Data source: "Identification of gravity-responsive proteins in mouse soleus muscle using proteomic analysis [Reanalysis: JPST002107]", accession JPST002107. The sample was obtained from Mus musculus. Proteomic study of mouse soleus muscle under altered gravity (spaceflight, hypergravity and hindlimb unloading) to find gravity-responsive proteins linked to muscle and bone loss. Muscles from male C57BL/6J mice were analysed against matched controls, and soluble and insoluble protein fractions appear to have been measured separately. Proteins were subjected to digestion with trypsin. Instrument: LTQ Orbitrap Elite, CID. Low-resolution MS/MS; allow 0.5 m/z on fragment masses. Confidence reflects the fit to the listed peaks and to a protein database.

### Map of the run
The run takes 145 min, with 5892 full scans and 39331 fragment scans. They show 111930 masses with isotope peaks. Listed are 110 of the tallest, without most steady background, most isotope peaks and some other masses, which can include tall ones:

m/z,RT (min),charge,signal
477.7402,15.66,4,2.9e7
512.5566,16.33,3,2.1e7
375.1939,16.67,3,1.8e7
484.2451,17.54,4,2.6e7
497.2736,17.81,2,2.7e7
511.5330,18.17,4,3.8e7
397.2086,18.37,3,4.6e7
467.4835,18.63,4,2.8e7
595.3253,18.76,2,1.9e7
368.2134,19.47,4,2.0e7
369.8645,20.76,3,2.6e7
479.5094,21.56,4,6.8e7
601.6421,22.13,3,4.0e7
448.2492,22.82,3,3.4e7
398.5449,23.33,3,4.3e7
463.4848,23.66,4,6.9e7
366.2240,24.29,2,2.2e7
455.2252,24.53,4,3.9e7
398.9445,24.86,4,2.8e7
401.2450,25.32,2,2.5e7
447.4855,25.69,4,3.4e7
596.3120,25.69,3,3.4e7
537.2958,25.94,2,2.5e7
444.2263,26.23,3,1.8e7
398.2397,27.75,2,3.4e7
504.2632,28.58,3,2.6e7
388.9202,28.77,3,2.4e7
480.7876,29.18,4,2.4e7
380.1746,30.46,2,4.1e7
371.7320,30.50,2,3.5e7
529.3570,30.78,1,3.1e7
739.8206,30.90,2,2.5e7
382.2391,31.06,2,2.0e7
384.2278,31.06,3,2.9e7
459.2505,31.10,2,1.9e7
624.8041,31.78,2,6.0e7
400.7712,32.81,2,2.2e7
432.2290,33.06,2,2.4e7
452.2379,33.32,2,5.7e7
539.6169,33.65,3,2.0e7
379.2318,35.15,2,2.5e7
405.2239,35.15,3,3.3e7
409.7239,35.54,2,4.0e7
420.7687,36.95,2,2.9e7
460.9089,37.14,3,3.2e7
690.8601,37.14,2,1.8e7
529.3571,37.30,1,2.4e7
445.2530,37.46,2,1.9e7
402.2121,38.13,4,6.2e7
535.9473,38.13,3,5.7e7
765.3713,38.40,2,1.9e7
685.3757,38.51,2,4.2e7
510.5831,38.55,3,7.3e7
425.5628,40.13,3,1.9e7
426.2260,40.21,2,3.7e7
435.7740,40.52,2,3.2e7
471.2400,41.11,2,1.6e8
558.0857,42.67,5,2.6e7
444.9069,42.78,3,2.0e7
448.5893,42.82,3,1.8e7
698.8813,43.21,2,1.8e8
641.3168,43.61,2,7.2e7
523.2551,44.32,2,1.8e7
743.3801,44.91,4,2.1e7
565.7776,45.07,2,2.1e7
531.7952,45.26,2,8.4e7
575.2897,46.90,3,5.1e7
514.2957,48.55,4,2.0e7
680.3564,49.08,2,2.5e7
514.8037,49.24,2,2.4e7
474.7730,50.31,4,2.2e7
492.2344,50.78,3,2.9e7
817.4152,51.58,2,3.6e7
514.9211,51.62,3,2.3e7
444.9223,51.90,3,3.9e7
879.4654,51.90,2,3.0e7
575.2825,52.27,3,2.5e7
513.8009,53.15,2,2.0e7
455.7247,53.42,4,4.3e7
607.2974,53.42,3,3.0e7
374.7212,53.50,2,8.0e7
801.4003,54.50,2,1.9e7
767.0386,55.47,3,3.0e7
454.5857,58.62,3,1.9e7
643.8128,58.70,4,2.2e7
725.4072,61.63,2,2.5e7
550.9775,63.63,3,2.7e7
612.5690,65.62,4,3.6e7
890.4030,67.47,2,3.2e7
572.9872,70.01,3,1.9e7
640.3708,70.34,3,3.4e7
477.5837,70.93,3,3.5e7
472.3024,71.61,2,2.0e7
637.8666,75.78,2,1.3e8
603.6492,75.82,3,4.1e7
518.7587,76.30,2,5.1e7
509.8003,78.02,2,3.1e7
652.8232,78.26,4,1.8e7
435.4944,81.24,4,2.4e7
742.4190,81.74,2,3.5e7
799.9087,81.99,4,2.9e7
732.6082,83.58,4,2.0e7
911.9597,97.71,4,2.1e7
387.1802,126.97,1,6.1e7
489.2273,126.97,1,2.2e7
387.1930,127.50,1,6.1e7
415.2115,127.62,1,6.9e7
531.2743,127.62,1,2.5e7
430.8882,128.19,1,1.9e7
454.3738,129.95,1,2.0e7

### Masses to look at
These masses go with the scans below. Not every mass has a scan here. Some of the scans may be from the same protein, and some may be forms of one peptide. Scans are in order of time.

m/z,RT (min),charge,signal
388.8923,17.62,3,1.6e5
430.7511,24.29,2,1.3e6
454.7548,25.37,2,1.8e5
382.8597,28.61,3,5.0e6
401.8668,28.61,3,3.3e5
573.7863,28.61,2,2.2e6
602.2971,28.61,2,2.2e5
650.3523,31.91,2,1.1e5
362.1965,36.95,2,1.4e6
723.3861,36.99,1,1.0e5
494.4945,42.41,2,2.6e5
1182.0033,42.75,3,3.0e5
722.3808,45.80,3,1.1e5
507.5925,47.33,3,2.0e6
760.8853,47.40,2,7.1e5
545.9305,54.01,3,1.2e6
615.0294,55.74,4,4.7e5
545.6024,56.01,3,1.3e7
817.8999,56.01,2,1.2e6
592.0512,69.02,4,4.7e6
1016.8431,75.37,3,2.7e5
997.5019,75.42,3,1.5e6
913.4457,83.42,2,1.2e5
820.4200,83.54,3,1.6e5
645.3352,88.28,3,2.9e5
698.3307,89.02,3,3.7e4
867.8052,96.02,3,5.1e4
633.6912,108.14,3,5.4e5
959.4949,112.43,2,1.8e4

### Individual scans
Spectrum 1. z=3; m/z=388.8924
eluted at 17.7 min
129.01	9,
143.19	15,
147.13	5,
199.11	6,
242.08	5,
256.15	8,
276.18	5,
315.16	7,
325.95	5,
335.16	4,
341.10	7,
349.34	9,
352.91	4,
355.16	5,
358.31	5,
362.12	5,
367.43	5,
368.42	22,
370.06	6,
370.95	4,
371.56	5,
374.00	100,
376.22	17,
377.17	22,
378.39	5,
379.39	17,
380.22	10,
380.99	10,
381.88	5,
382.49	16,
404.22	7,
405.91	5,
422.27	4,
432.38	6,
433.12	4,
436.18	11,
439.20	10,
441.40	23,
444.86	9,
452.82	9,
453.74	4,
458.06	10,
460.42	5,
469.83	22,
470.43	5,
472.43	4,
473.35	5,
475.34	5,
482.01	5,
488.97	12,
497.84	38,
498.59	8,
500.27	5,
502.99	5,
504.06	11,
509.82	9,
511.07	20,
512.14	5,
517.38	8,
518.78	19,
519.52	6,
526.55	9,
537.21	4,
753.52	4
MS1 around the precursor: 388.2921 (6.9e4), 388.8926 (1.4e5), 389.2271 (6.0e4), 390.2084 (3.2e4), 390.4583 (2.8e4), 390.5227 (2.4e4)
Assigned peaks: 147.13 y1; 276.18 y2; 439.20 y3; 753.52 y6; 377.17 y6++; 441.40 y7++; 497.84 y8++; 509.82 b8++; 129.01 y1-H2O; 368.42 y6-H2O++; 488.97 y8-H2O++; 143.19 a1; 256.15 a2
Sequence: (cam)-LIKGEKYEK (confidence 0.35); LIKGEK(cam)YEK (confidence 0.20); LIK(cam)GEKYEK (confidence 0.10); LIKGE(cam)KYEK (confidence 0.05)

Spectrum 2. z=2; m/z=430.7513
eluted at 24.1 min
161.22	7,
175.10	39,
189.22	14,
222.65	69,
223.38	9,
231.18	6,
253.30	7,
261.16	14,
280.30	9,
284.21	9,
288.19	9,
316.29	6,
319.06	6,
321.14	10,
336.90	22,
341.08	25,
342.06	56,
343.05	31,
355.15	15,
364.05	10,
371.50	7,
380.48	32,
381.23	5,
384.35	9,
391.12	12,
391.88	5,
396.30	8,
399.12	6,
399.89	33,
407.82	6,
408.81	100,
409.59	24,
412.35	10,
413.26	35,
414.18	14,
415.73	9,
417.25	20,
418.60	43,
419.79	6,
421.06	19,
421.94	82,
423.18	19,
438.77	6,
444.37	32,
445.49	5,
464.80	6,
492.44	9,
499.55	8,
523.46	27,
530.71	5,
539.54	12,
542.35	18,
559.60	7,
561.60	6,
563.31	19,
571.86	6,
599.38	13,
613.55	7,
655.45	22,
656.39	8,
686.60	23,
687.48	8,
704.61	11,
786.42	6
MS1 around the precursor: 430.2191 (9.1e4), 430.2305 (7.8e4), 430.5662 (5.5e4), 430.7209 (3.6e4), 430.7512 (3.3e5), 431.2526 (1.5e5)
Assigned peaks: 175.10 y1; 444.37 y3; 280.30 y4++; 336.90 y5++; 380.48 y6++; 189.22 b2; 417.25 b4; 686.60 b6; 542.35 y4-NH3; 655.45 y5-NH3; 284.21 b3-H2O; 399.12 b4-H2O; 161.22 a2; 421.94 precursor-H2O++; 445.49 y3 isotope; 656.39 y5-NH3 isotope; 687.48 b6 isotope
Sequence: TSLDLRR (confidence 0.95)

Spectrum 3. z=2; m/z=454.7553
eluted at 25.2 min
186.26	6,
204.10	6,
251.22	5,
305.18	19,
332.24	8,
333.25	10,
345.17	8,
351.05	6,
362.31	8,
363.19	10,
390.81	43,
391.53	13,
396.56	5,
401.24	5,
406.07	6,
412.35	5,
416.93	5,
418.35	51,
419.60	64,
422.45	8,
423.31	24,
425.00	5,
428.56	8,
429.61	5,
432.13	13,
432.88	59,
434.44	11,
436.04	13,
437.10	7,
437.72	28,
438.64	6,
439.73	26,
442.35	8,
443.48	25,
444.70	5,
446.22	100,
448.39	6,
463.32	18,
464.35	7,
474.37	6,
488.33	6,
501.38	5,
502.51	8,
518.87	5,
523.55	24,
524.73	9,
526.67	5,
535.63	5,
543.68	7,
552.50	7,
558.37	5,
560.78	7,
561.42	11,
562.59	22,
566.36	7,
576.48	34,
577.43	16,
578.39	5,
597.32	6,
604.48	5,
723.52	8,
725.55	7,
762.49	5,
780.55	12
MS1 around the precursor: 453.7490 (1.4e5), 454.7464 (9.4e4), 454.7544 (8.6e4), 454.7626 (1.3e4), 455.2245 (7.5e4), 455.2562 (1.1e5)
Assigned peaks: 332.24 y2; 463.32 y3; 576.48 y4; 723.52 y5; 362.31 y5++; 780.55 y6; 390.81 y6++; 419.60 y7++; 186.26 b3; 333.25 b4; 762.49 b7; 464.35 y3 isotope
Sequence: AGGFLMK(cam)K (confidence 0.65); AGGFLMKK(cam) (confidence 0.10)

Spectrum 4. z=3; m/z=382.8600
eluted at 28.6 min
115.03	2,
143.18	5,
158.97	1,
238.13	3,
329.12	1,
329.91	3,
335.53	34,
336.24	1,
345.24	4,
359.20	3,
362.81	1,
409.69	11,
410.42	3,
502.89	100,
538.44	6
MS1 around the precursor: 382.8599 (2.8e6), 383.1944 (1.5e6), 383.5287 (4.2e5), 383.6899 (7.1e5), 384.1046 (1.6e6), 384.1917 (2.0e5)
Assigned peaks: 238.13 y4++; 345.24 y6++; 409.69 y7++; 502.89 y8++; 335.53 y8+++; 538.44 y9++; 359.20 y9+++; 143.18 b2; 329.12 b3; 115.03 a2
Sequence: AAWEVDSGRR (confidence 0.99)

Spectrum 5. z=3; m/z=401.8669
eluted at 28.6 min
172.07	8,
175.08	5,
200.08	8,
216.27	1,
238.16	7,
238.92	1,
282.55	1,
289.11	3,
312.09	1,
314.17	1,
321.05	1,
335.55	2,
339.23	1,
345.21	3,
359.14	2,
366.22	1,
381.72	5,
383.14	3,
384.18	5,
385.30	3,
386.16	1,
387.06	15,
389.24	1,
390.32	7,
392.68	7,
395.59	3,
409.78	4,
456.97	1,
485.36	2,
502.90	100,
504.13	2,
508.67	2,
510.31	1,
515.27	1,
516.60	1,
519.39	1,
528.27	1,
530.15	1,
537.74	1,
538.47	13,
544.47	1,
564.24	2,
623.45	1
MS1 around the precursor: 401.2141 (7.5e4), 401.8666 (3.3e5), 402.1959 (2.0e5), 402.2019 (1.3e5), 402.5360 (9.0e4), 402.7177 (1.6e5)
Relative to scan 4, this peptide measures about 57.02 Da heavier. Shared peaks include that scan's y4++, y6++, y7++, y8++ and y9++. Shifted by that mass: that scan's b2 to 200.08.
Assigned peaks: 175.08 y1; 238.16 y4++; 345.21 y6++; 409.78 y7++; 502.90 y8++; 538.47 y9++; 200.08 b2; 172.07 a2
Sequence: (cam)-AAWEVDSGRR (confidence 0.85)

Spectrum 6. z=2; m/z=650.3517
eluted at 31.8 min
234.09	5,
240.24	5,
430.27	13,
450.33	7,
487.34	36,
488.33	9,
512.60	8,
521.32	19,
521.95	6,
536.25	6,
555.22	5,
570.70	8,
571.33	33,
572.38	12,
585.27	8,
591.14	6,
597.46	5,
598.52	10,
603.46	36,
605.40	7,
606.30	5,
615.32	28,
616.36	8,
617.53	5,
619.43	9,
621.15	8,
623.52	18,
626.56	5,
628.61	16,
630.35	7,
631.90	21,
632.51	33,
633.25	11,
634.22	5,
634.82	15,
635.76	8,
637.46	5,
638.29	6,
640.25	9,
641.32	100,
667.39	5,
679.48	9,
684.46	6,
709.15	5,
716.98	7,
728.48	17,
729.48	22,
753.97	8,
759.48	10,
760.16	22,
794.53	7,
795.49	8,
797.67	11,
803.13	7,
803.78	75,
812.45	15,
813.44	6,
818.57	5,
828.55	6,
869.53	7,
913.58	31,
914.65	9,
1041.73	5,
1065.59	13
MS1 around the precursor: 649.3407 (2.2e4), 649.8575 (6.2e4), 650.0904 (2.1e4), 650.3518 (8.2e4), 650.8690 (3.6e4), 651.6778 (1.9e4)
Assigned peaks: 234.09 y2; 430.27 y4; 487.34 y5; 615.32 y6; 728.48 y7; 913.58 y9; 1041.73 y10; 521.32 y10++; 571.33 b6; 684.46 b7; 812.45 b8; 869.53 b9; 1065.59 b11; 597.46 y6-H2O; 240.24 b3-H2O; 667.39 b7-NH3; 794.53 b8-H2O; 795.49 b8-NH3; 641.32 precursor-H2O++; 488.33 y5 isotope; 572.38 b6 isotope; 616.36 y6 isotope; 813.44 b8 isotope; 914.65 y9 isotope
Sequence: GTVQGQLQGPVSK via the M+1 peak (confidence 0.90)

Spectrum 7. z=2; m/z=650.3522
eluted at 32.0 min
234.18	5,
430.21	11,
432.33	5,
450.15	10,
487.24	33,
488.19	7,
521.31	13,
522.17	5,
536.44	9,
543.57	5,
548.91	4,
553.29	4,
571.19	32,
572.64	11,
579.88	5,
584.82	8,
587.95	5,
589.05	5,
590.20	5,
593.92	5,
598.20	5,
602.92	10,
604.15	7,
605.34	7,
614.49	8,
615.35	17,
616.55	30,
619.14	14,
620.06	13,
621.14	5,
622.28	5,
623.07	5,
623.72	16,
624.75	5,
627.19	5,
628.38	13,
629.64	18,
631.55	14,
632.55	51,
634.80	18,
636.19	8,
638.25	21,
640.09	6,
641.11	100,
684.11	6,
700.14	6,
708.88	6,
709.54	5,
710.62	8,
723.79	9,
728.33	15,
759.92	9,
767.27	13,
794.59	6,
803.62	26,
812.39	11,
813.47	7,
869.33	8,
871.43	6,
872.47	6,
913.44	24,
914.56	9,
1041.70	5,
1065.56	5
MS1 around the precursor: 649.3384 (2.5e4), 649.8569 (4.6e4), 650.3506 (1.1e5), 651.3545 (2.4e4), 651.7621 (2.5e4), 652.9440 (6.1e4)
Assigned peaks: 234.18 y2; 430.21 y4; 487.24 y5; 615.35 y6; 728.33 y7; 913.44 y9; 521.31 y10++; 571.19 b6; 812.39 b8; 869.33 b9; 1065.56 b11; 598.20 y6-NH3; 553.29 b6-H2O; 641.11 precursor-H2O++; 488.19 y5 isotope; 813.47 b8 isotope; 914.56 y9 isotope
Sequence: GTVQGQLQGPVSK via the M+1 peak (confidence 0.90)

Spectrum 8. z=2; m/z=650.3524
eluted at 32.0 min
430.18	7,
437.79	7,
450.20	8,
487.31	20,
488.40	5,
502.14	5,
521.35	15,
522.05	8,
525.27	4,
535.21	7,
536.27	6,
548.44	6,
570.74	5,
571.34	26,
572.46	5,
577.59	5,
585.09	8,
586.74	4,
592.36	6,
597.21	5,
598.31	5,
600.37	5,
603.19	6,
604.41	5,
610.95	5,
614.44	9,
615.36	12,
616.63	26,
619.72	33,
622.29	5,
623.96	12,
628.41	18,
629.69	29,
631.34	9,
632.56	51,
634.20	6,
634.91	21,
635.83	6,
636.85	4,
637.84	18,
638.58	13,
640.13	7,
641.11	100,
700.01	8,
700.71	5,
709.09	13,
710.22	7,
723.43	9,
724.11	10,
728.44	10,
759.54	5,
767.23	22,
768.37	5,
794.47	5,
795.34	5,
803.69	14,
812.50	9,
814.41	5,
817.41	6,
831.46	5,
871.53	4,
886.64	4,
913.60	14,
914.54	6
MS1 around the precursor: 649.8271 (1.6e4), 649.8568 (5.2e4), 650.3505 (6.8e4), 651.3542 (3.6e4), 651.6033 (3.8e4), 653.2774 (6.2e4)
Assigned peaks: 487.31 y5; 615.36 y6; 728.44 y7; 913.60 y9; 521.35 y10++; 571.34 b6; 812.50 b8; 598.31 y6-NH3; 794.47 b8-H2O; 641.11 precursor-H2O++; 488.40 y5 isotope; 572.46 b6 isotope; 914.54 y9 isotope
Sequence: GTVQGQLQGPVSK via the M+1 peak (confidence 0.85)

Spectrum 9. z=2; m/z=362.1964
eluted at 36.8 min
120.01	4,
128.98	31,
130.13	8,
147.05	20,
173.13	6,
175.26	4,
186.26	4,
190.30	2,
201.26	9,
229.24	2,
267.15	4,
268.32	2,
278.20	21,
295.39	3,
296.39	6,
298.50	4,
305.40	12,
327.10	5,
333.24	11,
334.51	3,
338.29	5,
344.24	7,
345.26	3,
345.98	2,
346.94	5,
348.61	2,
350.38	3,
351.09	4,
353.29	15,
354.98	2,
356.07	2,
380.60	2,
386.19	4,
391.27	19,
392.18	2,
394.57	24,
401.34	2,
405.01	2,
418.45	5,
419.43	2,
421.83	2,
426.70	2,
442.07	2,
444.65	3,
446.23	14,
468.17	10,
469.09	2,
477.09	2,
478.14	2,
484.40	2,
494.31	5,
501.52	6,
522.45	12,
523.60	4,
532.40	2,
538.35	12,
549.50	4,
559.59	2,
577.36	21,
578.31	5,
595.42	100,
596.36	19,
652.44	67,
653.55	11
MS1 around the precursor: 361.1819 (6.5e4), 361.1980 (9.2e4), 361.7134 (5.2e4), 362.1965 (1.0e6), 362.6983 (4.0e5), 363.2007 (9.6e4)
Assigned peaks: 147.05 y1; 278.20 y2; 391.27 y3; 538.35 y4; 595.42 y5; 652.44 y6; 128.98 b2; 186.26 b3; 333.24 b4; 446.23 b5; 577.36 b6; 353.29 precursor-H2O++; 392.18 y3 isotope; 596.36 y5 isotope; 653.55 y6 isotope
Sequence: AGGFLMK (confidence 0.99)

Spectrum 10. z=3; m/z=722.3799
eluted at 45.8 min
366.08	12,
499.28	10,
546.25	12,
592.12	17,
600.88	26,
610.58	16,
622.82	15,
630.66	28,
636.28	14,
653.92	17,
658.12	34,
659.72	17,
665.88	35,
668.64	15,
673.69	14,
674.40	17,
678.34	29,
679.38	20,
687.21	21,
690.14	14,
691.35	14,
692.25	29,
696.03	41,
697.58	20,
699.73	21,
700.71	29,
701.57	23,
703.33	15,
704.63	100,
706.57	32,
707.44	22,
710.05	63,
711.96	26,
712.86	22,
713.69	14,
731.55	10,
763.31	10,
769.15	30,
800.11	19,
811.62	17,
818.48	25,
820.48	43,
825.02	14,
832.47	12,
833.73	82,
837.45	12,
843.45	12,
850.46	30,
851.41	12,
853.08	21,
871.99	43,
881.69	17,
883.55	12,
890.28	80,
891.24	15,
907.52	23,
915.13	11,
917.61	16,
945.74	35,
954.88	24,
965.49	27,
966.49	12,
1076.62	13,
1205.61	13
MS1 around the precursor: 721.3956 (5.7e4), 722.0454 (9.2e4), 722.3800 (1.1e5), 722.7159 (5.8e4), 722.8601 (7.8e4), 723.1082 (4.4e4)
Assigned peaks: 706.57 y6; 850.46 y8; 653.92 y12++; 704.63 y13++; 769.15 y14++; 833.73 y15++; 890.28 y16++; 674.40 y18+++; 499.28 b5; 658.12 b12++; 610.58 y11++ or b6-H2O; 851.41 y8 isotope
Sequence: SGLQLEETSKIQSGPPHVEK via the M+1 peak (confidence 0.98)

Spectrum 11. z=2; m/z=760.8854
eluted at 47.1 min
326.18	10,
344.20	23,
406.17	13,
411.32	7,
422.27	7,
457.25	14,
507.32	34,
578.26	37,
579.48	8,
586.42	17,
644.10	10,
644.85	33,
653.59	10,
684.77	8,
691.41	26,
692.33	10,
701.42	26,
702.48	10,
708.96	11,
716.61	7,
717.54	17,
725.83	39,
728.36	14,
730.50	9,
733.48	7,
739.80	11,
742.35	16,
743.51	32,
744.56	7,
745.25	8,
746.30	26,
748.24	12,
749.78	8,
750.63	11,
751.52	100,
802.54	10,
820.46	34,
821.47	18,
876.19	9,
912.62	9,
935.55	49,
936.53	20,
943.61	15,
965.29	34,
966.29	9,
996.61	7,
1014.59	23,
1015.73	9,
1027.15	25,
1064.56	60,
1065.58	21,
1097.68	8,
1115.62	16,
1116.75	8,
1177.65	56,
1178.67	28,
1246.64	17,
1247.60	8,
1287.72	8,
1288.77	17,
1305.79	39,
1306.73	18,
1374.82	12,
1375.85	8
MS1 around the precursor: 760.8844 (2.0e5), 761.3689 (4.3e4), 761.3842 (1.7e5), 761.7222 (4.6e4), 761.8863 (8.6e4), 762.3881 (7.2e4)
Assigned peaks: 406.17 y3; 507.32 y4; 578.26 y5; 691.41 y6; 820.46 y7; 935.55 y8; 1064.56 y9; 1177.65 y10; 1305.79 y11; 653.59 y11++; 717.54 y12++; 344.20 b3; 457.25 b4; 586.42 b5; 701.42 b6; 943.61 b8; 1014.59 b9; 1115.62 b10; 1246.64 b11; 1374.82 b12; 1287.72 y11-H2O; 326.18 b3-H2O; 996.61 b9-H2O; 1097.68 b10-H2O; 751.52 precursor-H2O++; 692.33 y6 isotope; 702.48 b6 isotope; 821.47 y7 isotope; 936.53 y8 isotope; 1015.73 b9 isotope; 1065.58 y9 isotope; 1116.75 b10 isotope; 1178.67 y10 isotope; 1247.60 b11 isotope; 1306.73 y11 isotope; 1375.85 b12 isotope
Sequence: SKQLEDELATMQK (confidence 0.99)

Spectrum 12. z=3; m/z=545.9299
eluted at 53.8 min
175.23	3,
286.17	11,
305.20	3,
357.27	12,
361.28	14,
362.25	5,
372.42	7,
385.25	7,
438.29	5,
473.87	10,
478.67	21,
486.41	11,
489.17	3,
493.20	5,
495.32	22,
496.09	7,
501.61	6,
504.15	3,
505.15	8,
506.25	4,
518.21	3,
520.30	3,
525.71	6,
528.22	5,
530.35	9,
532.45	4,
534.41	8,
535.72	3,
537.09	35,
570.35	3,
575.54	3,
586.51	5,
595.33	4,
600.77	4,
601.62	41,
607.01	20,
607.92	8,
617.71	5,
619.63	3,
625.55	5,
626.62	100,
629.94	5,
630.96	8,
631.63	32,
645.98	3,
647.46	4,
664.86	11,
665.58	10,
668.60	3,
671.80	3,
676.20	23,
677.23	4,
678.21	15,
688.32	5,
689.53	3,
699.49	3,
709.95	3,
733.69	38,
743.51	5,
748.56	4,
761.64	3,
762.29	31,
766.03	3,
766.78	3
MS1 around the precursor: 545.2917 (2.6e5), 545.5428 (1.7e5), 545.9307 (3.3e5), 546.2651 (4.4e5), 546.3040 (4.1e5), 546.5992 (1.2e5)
Assigned peaks: no assignments
Sequence: not identified

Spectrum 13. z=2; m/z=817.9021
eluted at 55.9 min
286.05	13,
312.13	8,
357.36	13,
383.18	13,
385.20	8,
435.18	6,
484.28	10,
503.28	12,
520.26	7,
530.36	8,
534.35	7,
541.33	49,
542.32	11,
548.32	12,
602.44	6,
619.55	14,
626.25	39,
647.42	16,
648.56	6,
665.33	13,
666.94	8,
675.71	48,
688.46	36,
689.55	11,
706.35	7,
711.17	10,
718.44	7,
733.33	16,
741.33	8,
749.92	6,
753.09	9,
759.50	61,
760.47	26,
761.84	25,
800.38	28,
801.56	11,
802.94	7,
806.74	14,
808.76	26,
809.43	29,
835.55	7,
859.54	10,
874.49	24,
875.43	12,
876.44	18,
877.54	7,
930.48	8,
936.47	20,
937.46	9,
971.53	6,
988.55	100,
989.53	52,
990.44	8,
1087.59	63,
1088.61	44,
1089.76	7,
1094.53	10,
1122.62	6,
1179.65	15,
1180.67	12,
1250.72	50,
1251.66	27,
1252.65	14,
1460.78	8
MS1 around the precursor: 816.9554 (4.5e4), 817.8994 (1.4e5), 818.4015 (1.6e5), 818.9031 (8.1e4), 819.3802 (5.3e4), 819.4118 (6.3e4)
Assigned peaks: 312.13 y2; 383.18 y3; 484.28 y4; 541.33 y5; 688.46 y6; 759.50 y7; 874.49 y8; 988.55 y9; 1087.59 y10; 1250.72 y11; 626.25 y11++; 675.71 y12++; 385.20 b4; 548.32 b5; 647.42 b6; 876.44 b8; 1094.53 b10; 1460.78 b14; 741.33 y7-H2O; 971.53 y9-NH3; 530.36 b5-H2O; 859.54 b8-NH3; 930.48 b9-NH3; 357.36 a4; 520.26 a5; 542.32 y5 isotope; 648.56 b6 isotope; 689.55 y6 isotope; 760.47 y7 isotope; 875.43 y8 isotope; 877.54 b8 isotope; 989.53 y9 isotope; 1088.61 y10 isotope; 1251.66 y11 isotope
Sequence: LGDVYVNDAFGTAHR (confidence 0.99)

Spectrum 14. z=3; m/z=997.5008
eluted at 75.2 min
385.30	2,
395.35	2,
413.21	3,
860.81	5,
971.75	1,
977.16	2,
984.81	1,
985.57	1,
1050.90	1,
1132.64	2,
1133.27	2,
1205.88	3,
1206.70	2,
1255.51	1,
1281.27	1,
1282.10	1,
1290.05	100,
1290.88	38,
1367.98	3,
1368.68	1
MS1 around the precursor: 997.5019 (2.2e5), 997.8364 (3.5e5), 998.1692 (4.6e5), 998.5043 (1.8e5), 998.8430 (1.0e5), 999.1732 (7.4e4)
Assigned peaks: 1205.88 y22++; 1290.05 y24++; 1367.98 y26++; 413.21 b6; 385.30 a6
Sequence: AGGAGVPAFYTSTGYGTLVQEGGSPIKYNK (confidence 0.60)

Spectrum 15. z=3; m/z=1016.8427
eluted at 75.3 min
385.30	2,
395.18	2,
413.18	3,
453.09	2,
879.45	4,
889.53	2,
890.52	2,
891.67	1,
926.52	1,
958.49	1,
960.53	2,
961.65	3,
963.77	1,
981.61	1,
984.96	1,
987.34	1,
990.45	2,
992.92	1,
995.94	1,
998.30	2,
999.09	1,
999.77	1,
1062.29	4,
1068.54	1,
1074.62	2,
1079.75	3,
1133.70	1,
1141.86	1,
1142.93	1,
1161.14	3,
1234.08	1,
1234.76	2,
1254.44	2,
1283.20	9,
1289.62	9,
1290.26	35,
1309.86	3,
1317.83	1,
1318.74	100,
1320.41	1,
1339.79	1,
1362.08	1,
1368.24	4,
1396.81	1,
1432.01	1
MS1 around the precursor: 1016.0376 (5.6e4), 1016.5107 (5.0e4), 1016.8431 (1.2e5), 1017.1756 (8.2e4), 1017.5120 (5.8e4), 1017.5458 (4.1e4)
Assigned peaks: no assignments
Sequence: none found

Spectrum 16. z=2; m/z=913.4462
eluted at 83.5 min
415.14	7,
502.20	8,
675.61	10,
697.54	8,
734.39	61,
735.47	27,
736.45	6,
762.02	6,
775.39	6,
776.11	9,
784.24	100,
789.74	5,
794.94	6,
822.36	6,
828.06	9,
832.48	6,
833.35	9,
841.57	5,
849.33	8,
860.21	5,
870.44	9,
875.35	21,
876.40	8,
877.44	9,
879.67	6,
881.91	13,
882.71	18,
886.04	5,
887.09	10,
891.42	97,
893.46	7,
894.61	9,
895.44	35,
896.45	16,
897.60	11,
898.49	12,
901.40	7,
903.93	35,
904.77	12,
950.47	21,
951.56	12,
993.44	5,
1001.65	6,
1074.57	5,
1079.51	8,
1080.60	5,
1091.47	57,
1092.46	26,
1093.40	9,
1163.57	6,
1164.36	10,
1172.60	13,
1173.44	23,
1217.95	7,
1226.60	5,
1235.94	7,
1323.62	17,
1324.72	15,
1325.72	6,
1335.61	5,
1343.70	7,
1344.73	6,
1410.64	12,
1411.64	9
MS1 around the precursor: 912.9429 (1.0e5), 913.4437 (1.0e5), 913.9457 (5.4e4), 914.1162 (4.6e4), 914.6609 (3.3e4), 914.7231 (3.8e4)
Assigned peaks: 734.39 y6; 849.33 y7; 950.47 y8; 1079.51 y9; 1226.60 y10; 1323.62 y11; 1410.64 y12; 784.24 y13++; 841.57 y14++; 876.40 b7; 1092.46 b9; 1074.57 b9-H2O; 735.47 y6 isotope; 951.56 y8 isotope; 1080.60 y9 isotope; 1093.40 b9 isotope; 1324.72 y11 isotope; 1411.64 y12 isotope
Sequence: (carb)-TDRSPFETDMLTLTR (confidence 0.80)

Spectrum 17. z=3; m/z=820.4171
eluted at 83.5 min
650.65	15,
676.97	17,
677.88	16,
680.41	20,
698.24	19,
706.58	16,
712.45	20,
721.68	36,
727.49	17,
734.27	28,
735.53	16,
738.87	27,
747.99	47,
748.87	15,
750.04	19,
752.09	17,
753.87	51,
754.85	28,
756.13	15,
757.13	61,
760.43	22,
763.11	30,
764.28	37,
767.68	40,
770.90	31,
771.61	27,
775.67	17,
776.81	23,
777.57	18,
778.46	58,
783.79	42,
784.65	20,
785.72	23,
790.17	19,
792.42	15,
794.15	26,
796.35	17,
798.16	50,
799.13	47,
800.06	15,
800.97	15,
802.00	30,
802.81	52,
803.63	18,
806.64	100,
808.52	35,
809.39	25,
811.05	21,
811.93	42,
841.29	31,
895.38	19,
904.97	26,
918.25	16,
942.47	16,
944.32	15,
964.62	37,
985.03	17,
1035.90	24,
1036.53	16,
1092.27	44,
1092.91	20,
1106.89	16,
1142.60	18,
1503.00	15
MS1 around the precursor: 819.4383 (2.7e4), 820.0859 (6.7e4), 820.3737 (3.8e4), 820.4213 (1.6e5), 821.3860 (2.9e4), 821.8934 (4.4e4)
Assigned peaks: 650.65 y5; 721.68 y6; 778.46 y7; 964.62 y8; 808.52 y15++; 676.97 b14++; 712.45 b15++; 747.99 b16++; 841.29 b17++; 904.97 b19++; 985.03 b20++; 1035.90 b21++; 1092.27 b22++; 1142.60 b23++; 760.43 y7-H2O
Sequence: AGPEKTN(deam)GSSPLLVAAWGAC(cam)TLTR via the M+1 peak (confidence 0.70)

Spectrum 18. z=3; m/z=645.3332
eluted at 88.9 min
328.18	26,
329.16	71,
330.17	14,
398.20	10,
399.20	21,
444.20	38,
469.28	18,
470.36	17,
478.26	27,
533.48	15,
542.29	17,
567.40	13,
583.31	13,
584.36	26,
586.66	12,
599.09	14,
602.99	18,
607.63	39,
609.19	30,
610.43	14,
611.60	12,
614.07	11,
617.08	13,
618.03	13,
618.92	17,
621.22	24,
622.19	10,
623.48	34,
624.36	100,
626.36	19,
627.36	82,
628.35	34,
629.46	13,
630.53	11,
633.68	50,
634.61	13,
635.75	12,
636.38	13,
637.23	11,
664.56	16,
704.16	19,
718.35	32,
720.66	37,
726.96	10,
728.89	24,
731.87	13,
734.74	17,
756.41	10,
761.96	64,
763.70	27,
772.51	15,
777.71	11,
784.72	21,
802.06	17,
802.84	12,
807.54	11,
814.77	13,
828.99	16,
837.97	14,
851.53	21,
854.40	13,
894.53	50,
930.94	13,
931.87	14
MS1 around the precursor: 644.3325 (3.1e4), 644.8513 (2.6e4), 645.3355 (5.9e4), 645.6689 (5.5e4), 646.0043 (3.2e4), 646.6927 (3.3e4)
Assigned peaks: 720.66 y6; 851.53 y7; 623.48 b6; 854.40 b8; 542.29 b10++; 664.56 b12++; 728.89 b13++; 772.51 b14++; 837.97 b15++; 894.53 b16++; 478.26 y4 or b9++; 607.63 y5 or b11++
Sequence: AGK(cam)PVIC(cam)ATQMLESMIK (confidence 0.40); (cam)-AGKPVIC(cam)ATQMLESMIK (confidence 0.30)

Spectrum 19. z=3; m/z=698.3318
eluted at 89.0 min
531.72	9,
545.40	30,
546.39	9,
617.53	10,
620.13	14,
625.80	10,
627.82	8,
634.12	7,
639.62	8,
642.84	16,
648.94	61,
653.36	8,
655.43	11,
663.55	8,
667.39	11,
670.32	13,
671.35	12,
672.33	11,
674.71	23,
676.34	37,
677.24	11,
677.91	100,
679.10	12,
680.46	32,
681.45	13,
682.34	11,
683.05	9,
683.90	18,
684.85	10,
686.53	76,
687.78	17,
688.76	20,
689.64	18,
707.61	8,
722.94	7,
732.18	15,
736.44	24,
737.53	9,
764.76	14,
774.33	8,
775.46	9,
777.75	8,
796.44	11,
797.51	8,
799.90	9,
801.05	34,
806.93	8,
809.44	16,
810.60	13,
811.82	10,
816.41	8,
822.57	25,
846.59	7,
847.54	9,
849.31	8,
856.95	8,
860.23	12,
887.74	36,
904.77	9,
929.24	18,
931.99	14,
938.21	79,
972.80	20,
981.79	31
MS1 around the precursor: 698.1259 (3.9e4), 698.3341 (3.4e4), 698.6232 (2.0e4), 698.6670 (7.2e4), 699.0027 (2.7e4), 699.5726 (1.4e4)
Assigned peaks: no assignments
Sequence: not identified

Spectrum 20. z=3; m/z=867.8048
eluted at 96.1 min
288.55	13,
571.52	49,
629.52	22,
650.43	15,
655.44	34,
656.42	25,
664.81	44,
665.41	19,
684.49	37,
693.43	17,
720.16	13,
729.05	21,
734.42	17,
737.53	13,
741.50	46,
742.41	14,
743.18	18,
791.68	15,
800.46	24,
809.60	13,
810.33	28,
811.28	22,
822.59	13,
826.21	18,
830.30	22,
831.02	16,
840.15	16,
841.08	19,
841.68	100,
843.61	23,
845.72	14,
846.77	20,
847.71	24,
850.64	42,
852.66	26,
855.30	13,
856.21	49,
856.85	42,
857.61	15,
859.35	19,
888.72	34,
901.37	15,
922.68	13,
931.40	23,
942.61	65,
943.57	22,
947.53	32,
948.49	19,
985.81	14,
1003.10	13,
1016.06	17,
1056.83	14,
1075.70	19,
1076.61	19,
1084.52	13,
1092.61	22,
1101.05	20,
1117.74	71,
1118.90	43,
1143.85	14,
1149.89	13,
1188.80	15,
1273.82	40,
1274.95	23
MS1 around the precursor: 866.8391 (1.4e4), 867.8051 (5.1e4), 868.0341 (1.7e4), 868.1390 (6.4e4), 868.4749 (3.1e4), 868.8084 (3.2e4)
Assigned peaks: 571.52 y5; 684.49 y6; 741.50 y7; 888.72 y8; 1117.74 y10; 1273.82 y12; 843.61 b8; 942.61 b9; 1143.85 b11; 629.52 b12++; 664.81 b13++; 693.43 b14++; 743.18 b15++; 800.46 b16++; 931.40 b18++; 1016.06 b20++; 1101.05 b22++; 791.68 b16-H2O++; 742.41 y7 isotope; 943.57 b9 isotope; 1118.90 y10 isotope; 1274.95 y12 isotope
Sequence: TGVK(cam)DLTAVSNNAGVDNFGLGLLLR (confidence 0.35); TGVKD(cam)LTAVSNNAGVDNFGLGLLLR (confidence 0.15); (cam)-TGVKDLTAVSNNAGVDNFGLGLLLR (confidence 0.10)

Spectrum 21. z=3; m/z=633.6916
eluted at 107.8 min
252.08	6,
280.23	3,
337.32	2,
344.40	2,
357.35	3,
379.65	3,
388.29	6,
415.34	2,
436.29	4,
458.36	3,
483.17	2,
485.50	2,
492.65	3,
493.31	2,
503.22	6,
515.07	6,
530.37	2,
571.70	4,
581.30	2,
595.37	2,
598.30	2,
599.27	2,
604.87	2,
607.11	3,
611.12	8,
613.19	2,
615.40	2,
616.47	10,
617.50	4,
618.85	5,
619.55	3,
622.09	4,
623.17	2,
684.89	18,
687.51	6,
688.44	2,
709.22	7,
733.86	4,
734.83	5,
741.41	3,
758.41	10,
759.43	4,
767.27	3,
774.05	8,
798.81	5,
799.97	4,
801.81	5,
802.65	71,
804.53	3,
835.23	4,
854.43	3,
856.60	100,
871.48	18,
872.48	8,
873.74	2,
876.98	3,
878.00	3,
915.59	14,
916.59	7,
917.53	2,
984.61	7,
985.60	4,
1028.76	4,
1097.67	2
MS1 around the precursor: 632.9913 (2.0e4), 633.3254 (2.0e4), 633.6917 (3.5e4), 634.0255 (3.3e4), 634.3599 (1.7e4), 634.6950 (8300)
Assigned peaks: 687.51 y5; 758.41 y6; 871.48 y7; 984.61 y8; 615.40 b6; 915.59 b9; 458.36 b9++; 1028.76 b10; 515.07 b10++; 607.11 b12++; 688.44 y5 isotope; 759.43 y6 isotope; 872.48 y7 isotope; 916.59 b9 isotope; 985.60 y8 isotope
Sequence: TGTLELGDKLLAID(cam)NIR (confidence 0.35)

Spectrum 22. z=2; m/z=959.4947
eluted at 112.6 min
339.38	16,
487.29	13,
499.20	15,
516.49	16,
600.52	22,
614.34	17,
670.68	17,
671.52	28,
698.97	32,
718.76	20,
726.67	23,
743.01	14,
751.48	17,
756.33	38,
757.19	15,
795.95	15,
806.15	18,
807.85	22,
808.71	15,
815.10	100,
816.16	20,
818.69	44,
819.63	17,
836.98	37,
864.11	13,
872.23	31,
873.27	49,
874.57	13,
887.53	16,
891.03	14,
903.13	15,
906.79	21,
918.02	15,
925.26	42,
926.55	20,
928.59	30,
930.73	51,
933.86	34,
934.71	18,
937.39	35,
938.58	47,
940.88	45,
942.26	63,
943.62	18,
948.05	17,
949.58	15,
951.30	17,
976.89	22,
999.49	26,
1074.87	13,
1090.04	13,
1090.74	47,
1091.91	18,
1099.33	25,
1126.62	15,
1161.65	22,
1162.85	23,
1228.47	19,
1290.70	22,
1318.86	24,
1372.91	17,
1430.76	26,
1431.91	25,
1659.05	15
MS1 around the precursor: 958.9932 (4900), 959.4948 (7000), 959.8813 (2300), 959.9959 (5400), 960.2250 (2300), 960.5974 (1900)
Assigned peaks: 487.29 y4; 600.52 y5; 671.52 y6; 818.69 y7; 976.89 y9; 1090.74 y10; 1161.65 y11; 1290.70 y12; 815.10 y15++; 942.26 b8; 999.49 b9; 1318.86 b12; 1659.05 b15; 819.63 y7 isotope; 1091.91 y10 isotope
Sequence: (carb)-MDPLQEANGTFALNLLK (confidence 0.85)

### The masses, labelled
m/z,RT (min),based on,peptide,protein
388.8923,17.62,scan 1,(cam)-LIKGEKYEK (only a guess),"Oxct1, if the peptide is right"
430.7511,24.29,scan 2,TSLDLRR,Ankrd2
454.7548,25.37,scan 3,AGGFLMK(cam)K (uncertain),"Pgk1, if the peptide is right"
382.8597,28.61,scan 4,AAWEVDSGRR,Acadm
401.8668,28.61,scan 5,(cam)-AAWEVDSGRR,Acadm
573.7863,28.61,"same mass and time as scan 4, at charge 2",AAWEVDSGRR,Acadm
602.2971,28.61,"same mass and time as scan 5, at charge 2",(cam)-AAWEVDSGRR,Acadm
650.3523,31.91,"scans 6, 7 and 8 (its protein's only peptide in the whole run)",GTVQGQLQGPVSK via the M+1 peak,Acyp1 (rests on one peptide)
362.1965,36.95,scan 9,AGGFLMK,Pgk1
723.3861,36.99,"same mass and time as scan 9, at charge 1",AGGFLMK,Pgk1
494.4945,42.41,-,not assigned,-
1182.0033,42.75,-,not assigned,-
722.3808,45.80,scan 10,SGLQLEETSKIQSGPPHVEK via the M+1 peak,Oplah
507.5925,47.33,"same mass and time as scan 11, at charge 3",SKQLEDELATMQK,Tpm3
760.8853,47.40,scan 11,SKQLEDELATMQK,Tpm3
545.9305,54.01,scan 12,not assigned,-
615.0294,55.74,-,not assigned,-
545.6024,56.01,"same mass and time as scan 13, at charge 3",LGDVYVNDAFGTAHR,Pgk1 (or a close relative)
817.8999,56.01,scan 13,LGDVYVNDAFGTAHR,Pgk1 (or a close relative)
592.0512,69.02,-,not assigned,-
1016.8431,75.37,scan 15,not assigned,-
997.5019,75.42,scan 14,AGGAGVPAFYTSTGYGTLVQEGGSPIKYNK (uncertain),"Oxct1, if the peptide is right"
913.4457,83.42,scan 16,(carb)-TDRSPFETDMLTLTR (uncertain),"Fbp2, if the peptide is right"
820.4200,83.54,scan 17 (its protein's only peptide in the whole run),AGPEKTN(deam)GSSPLLVAAWGAC(cam)TLTR via the M+1 peak (uncertain),"Naxd, if the peptide is right (rests on one peptide)"
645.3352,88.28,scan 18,AGK(cam)PVIC(cam)ATQMLESMIK (only a guess),"Pkm, if the peptide is right"
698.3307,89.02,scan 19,not assigned,-
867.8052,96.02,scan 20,TGVK(cam)DLTAVSNNAGVDNFGLGLLLR (only a guess),"Oxct1, if the peptide is right"
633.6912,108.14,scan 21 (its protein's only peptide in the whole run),TGTLELGDKLLAID(cam)NIR (only a guess),"Grip1, if the peptide is right (rests on one peptide)"
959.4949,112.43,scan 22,(carb)-MDPLQEANGTFALNLLK,Serpinb6

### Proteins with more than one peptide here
- Scans 9 and 13: 2 peptides of Phosphoglycerate kinase 1 (Pgk1, P09411). These scans cover residues 157-171 and 185-191 of its 417 residues. 1 of the peptides could also come from a close relative. Scan 3 may belong here too.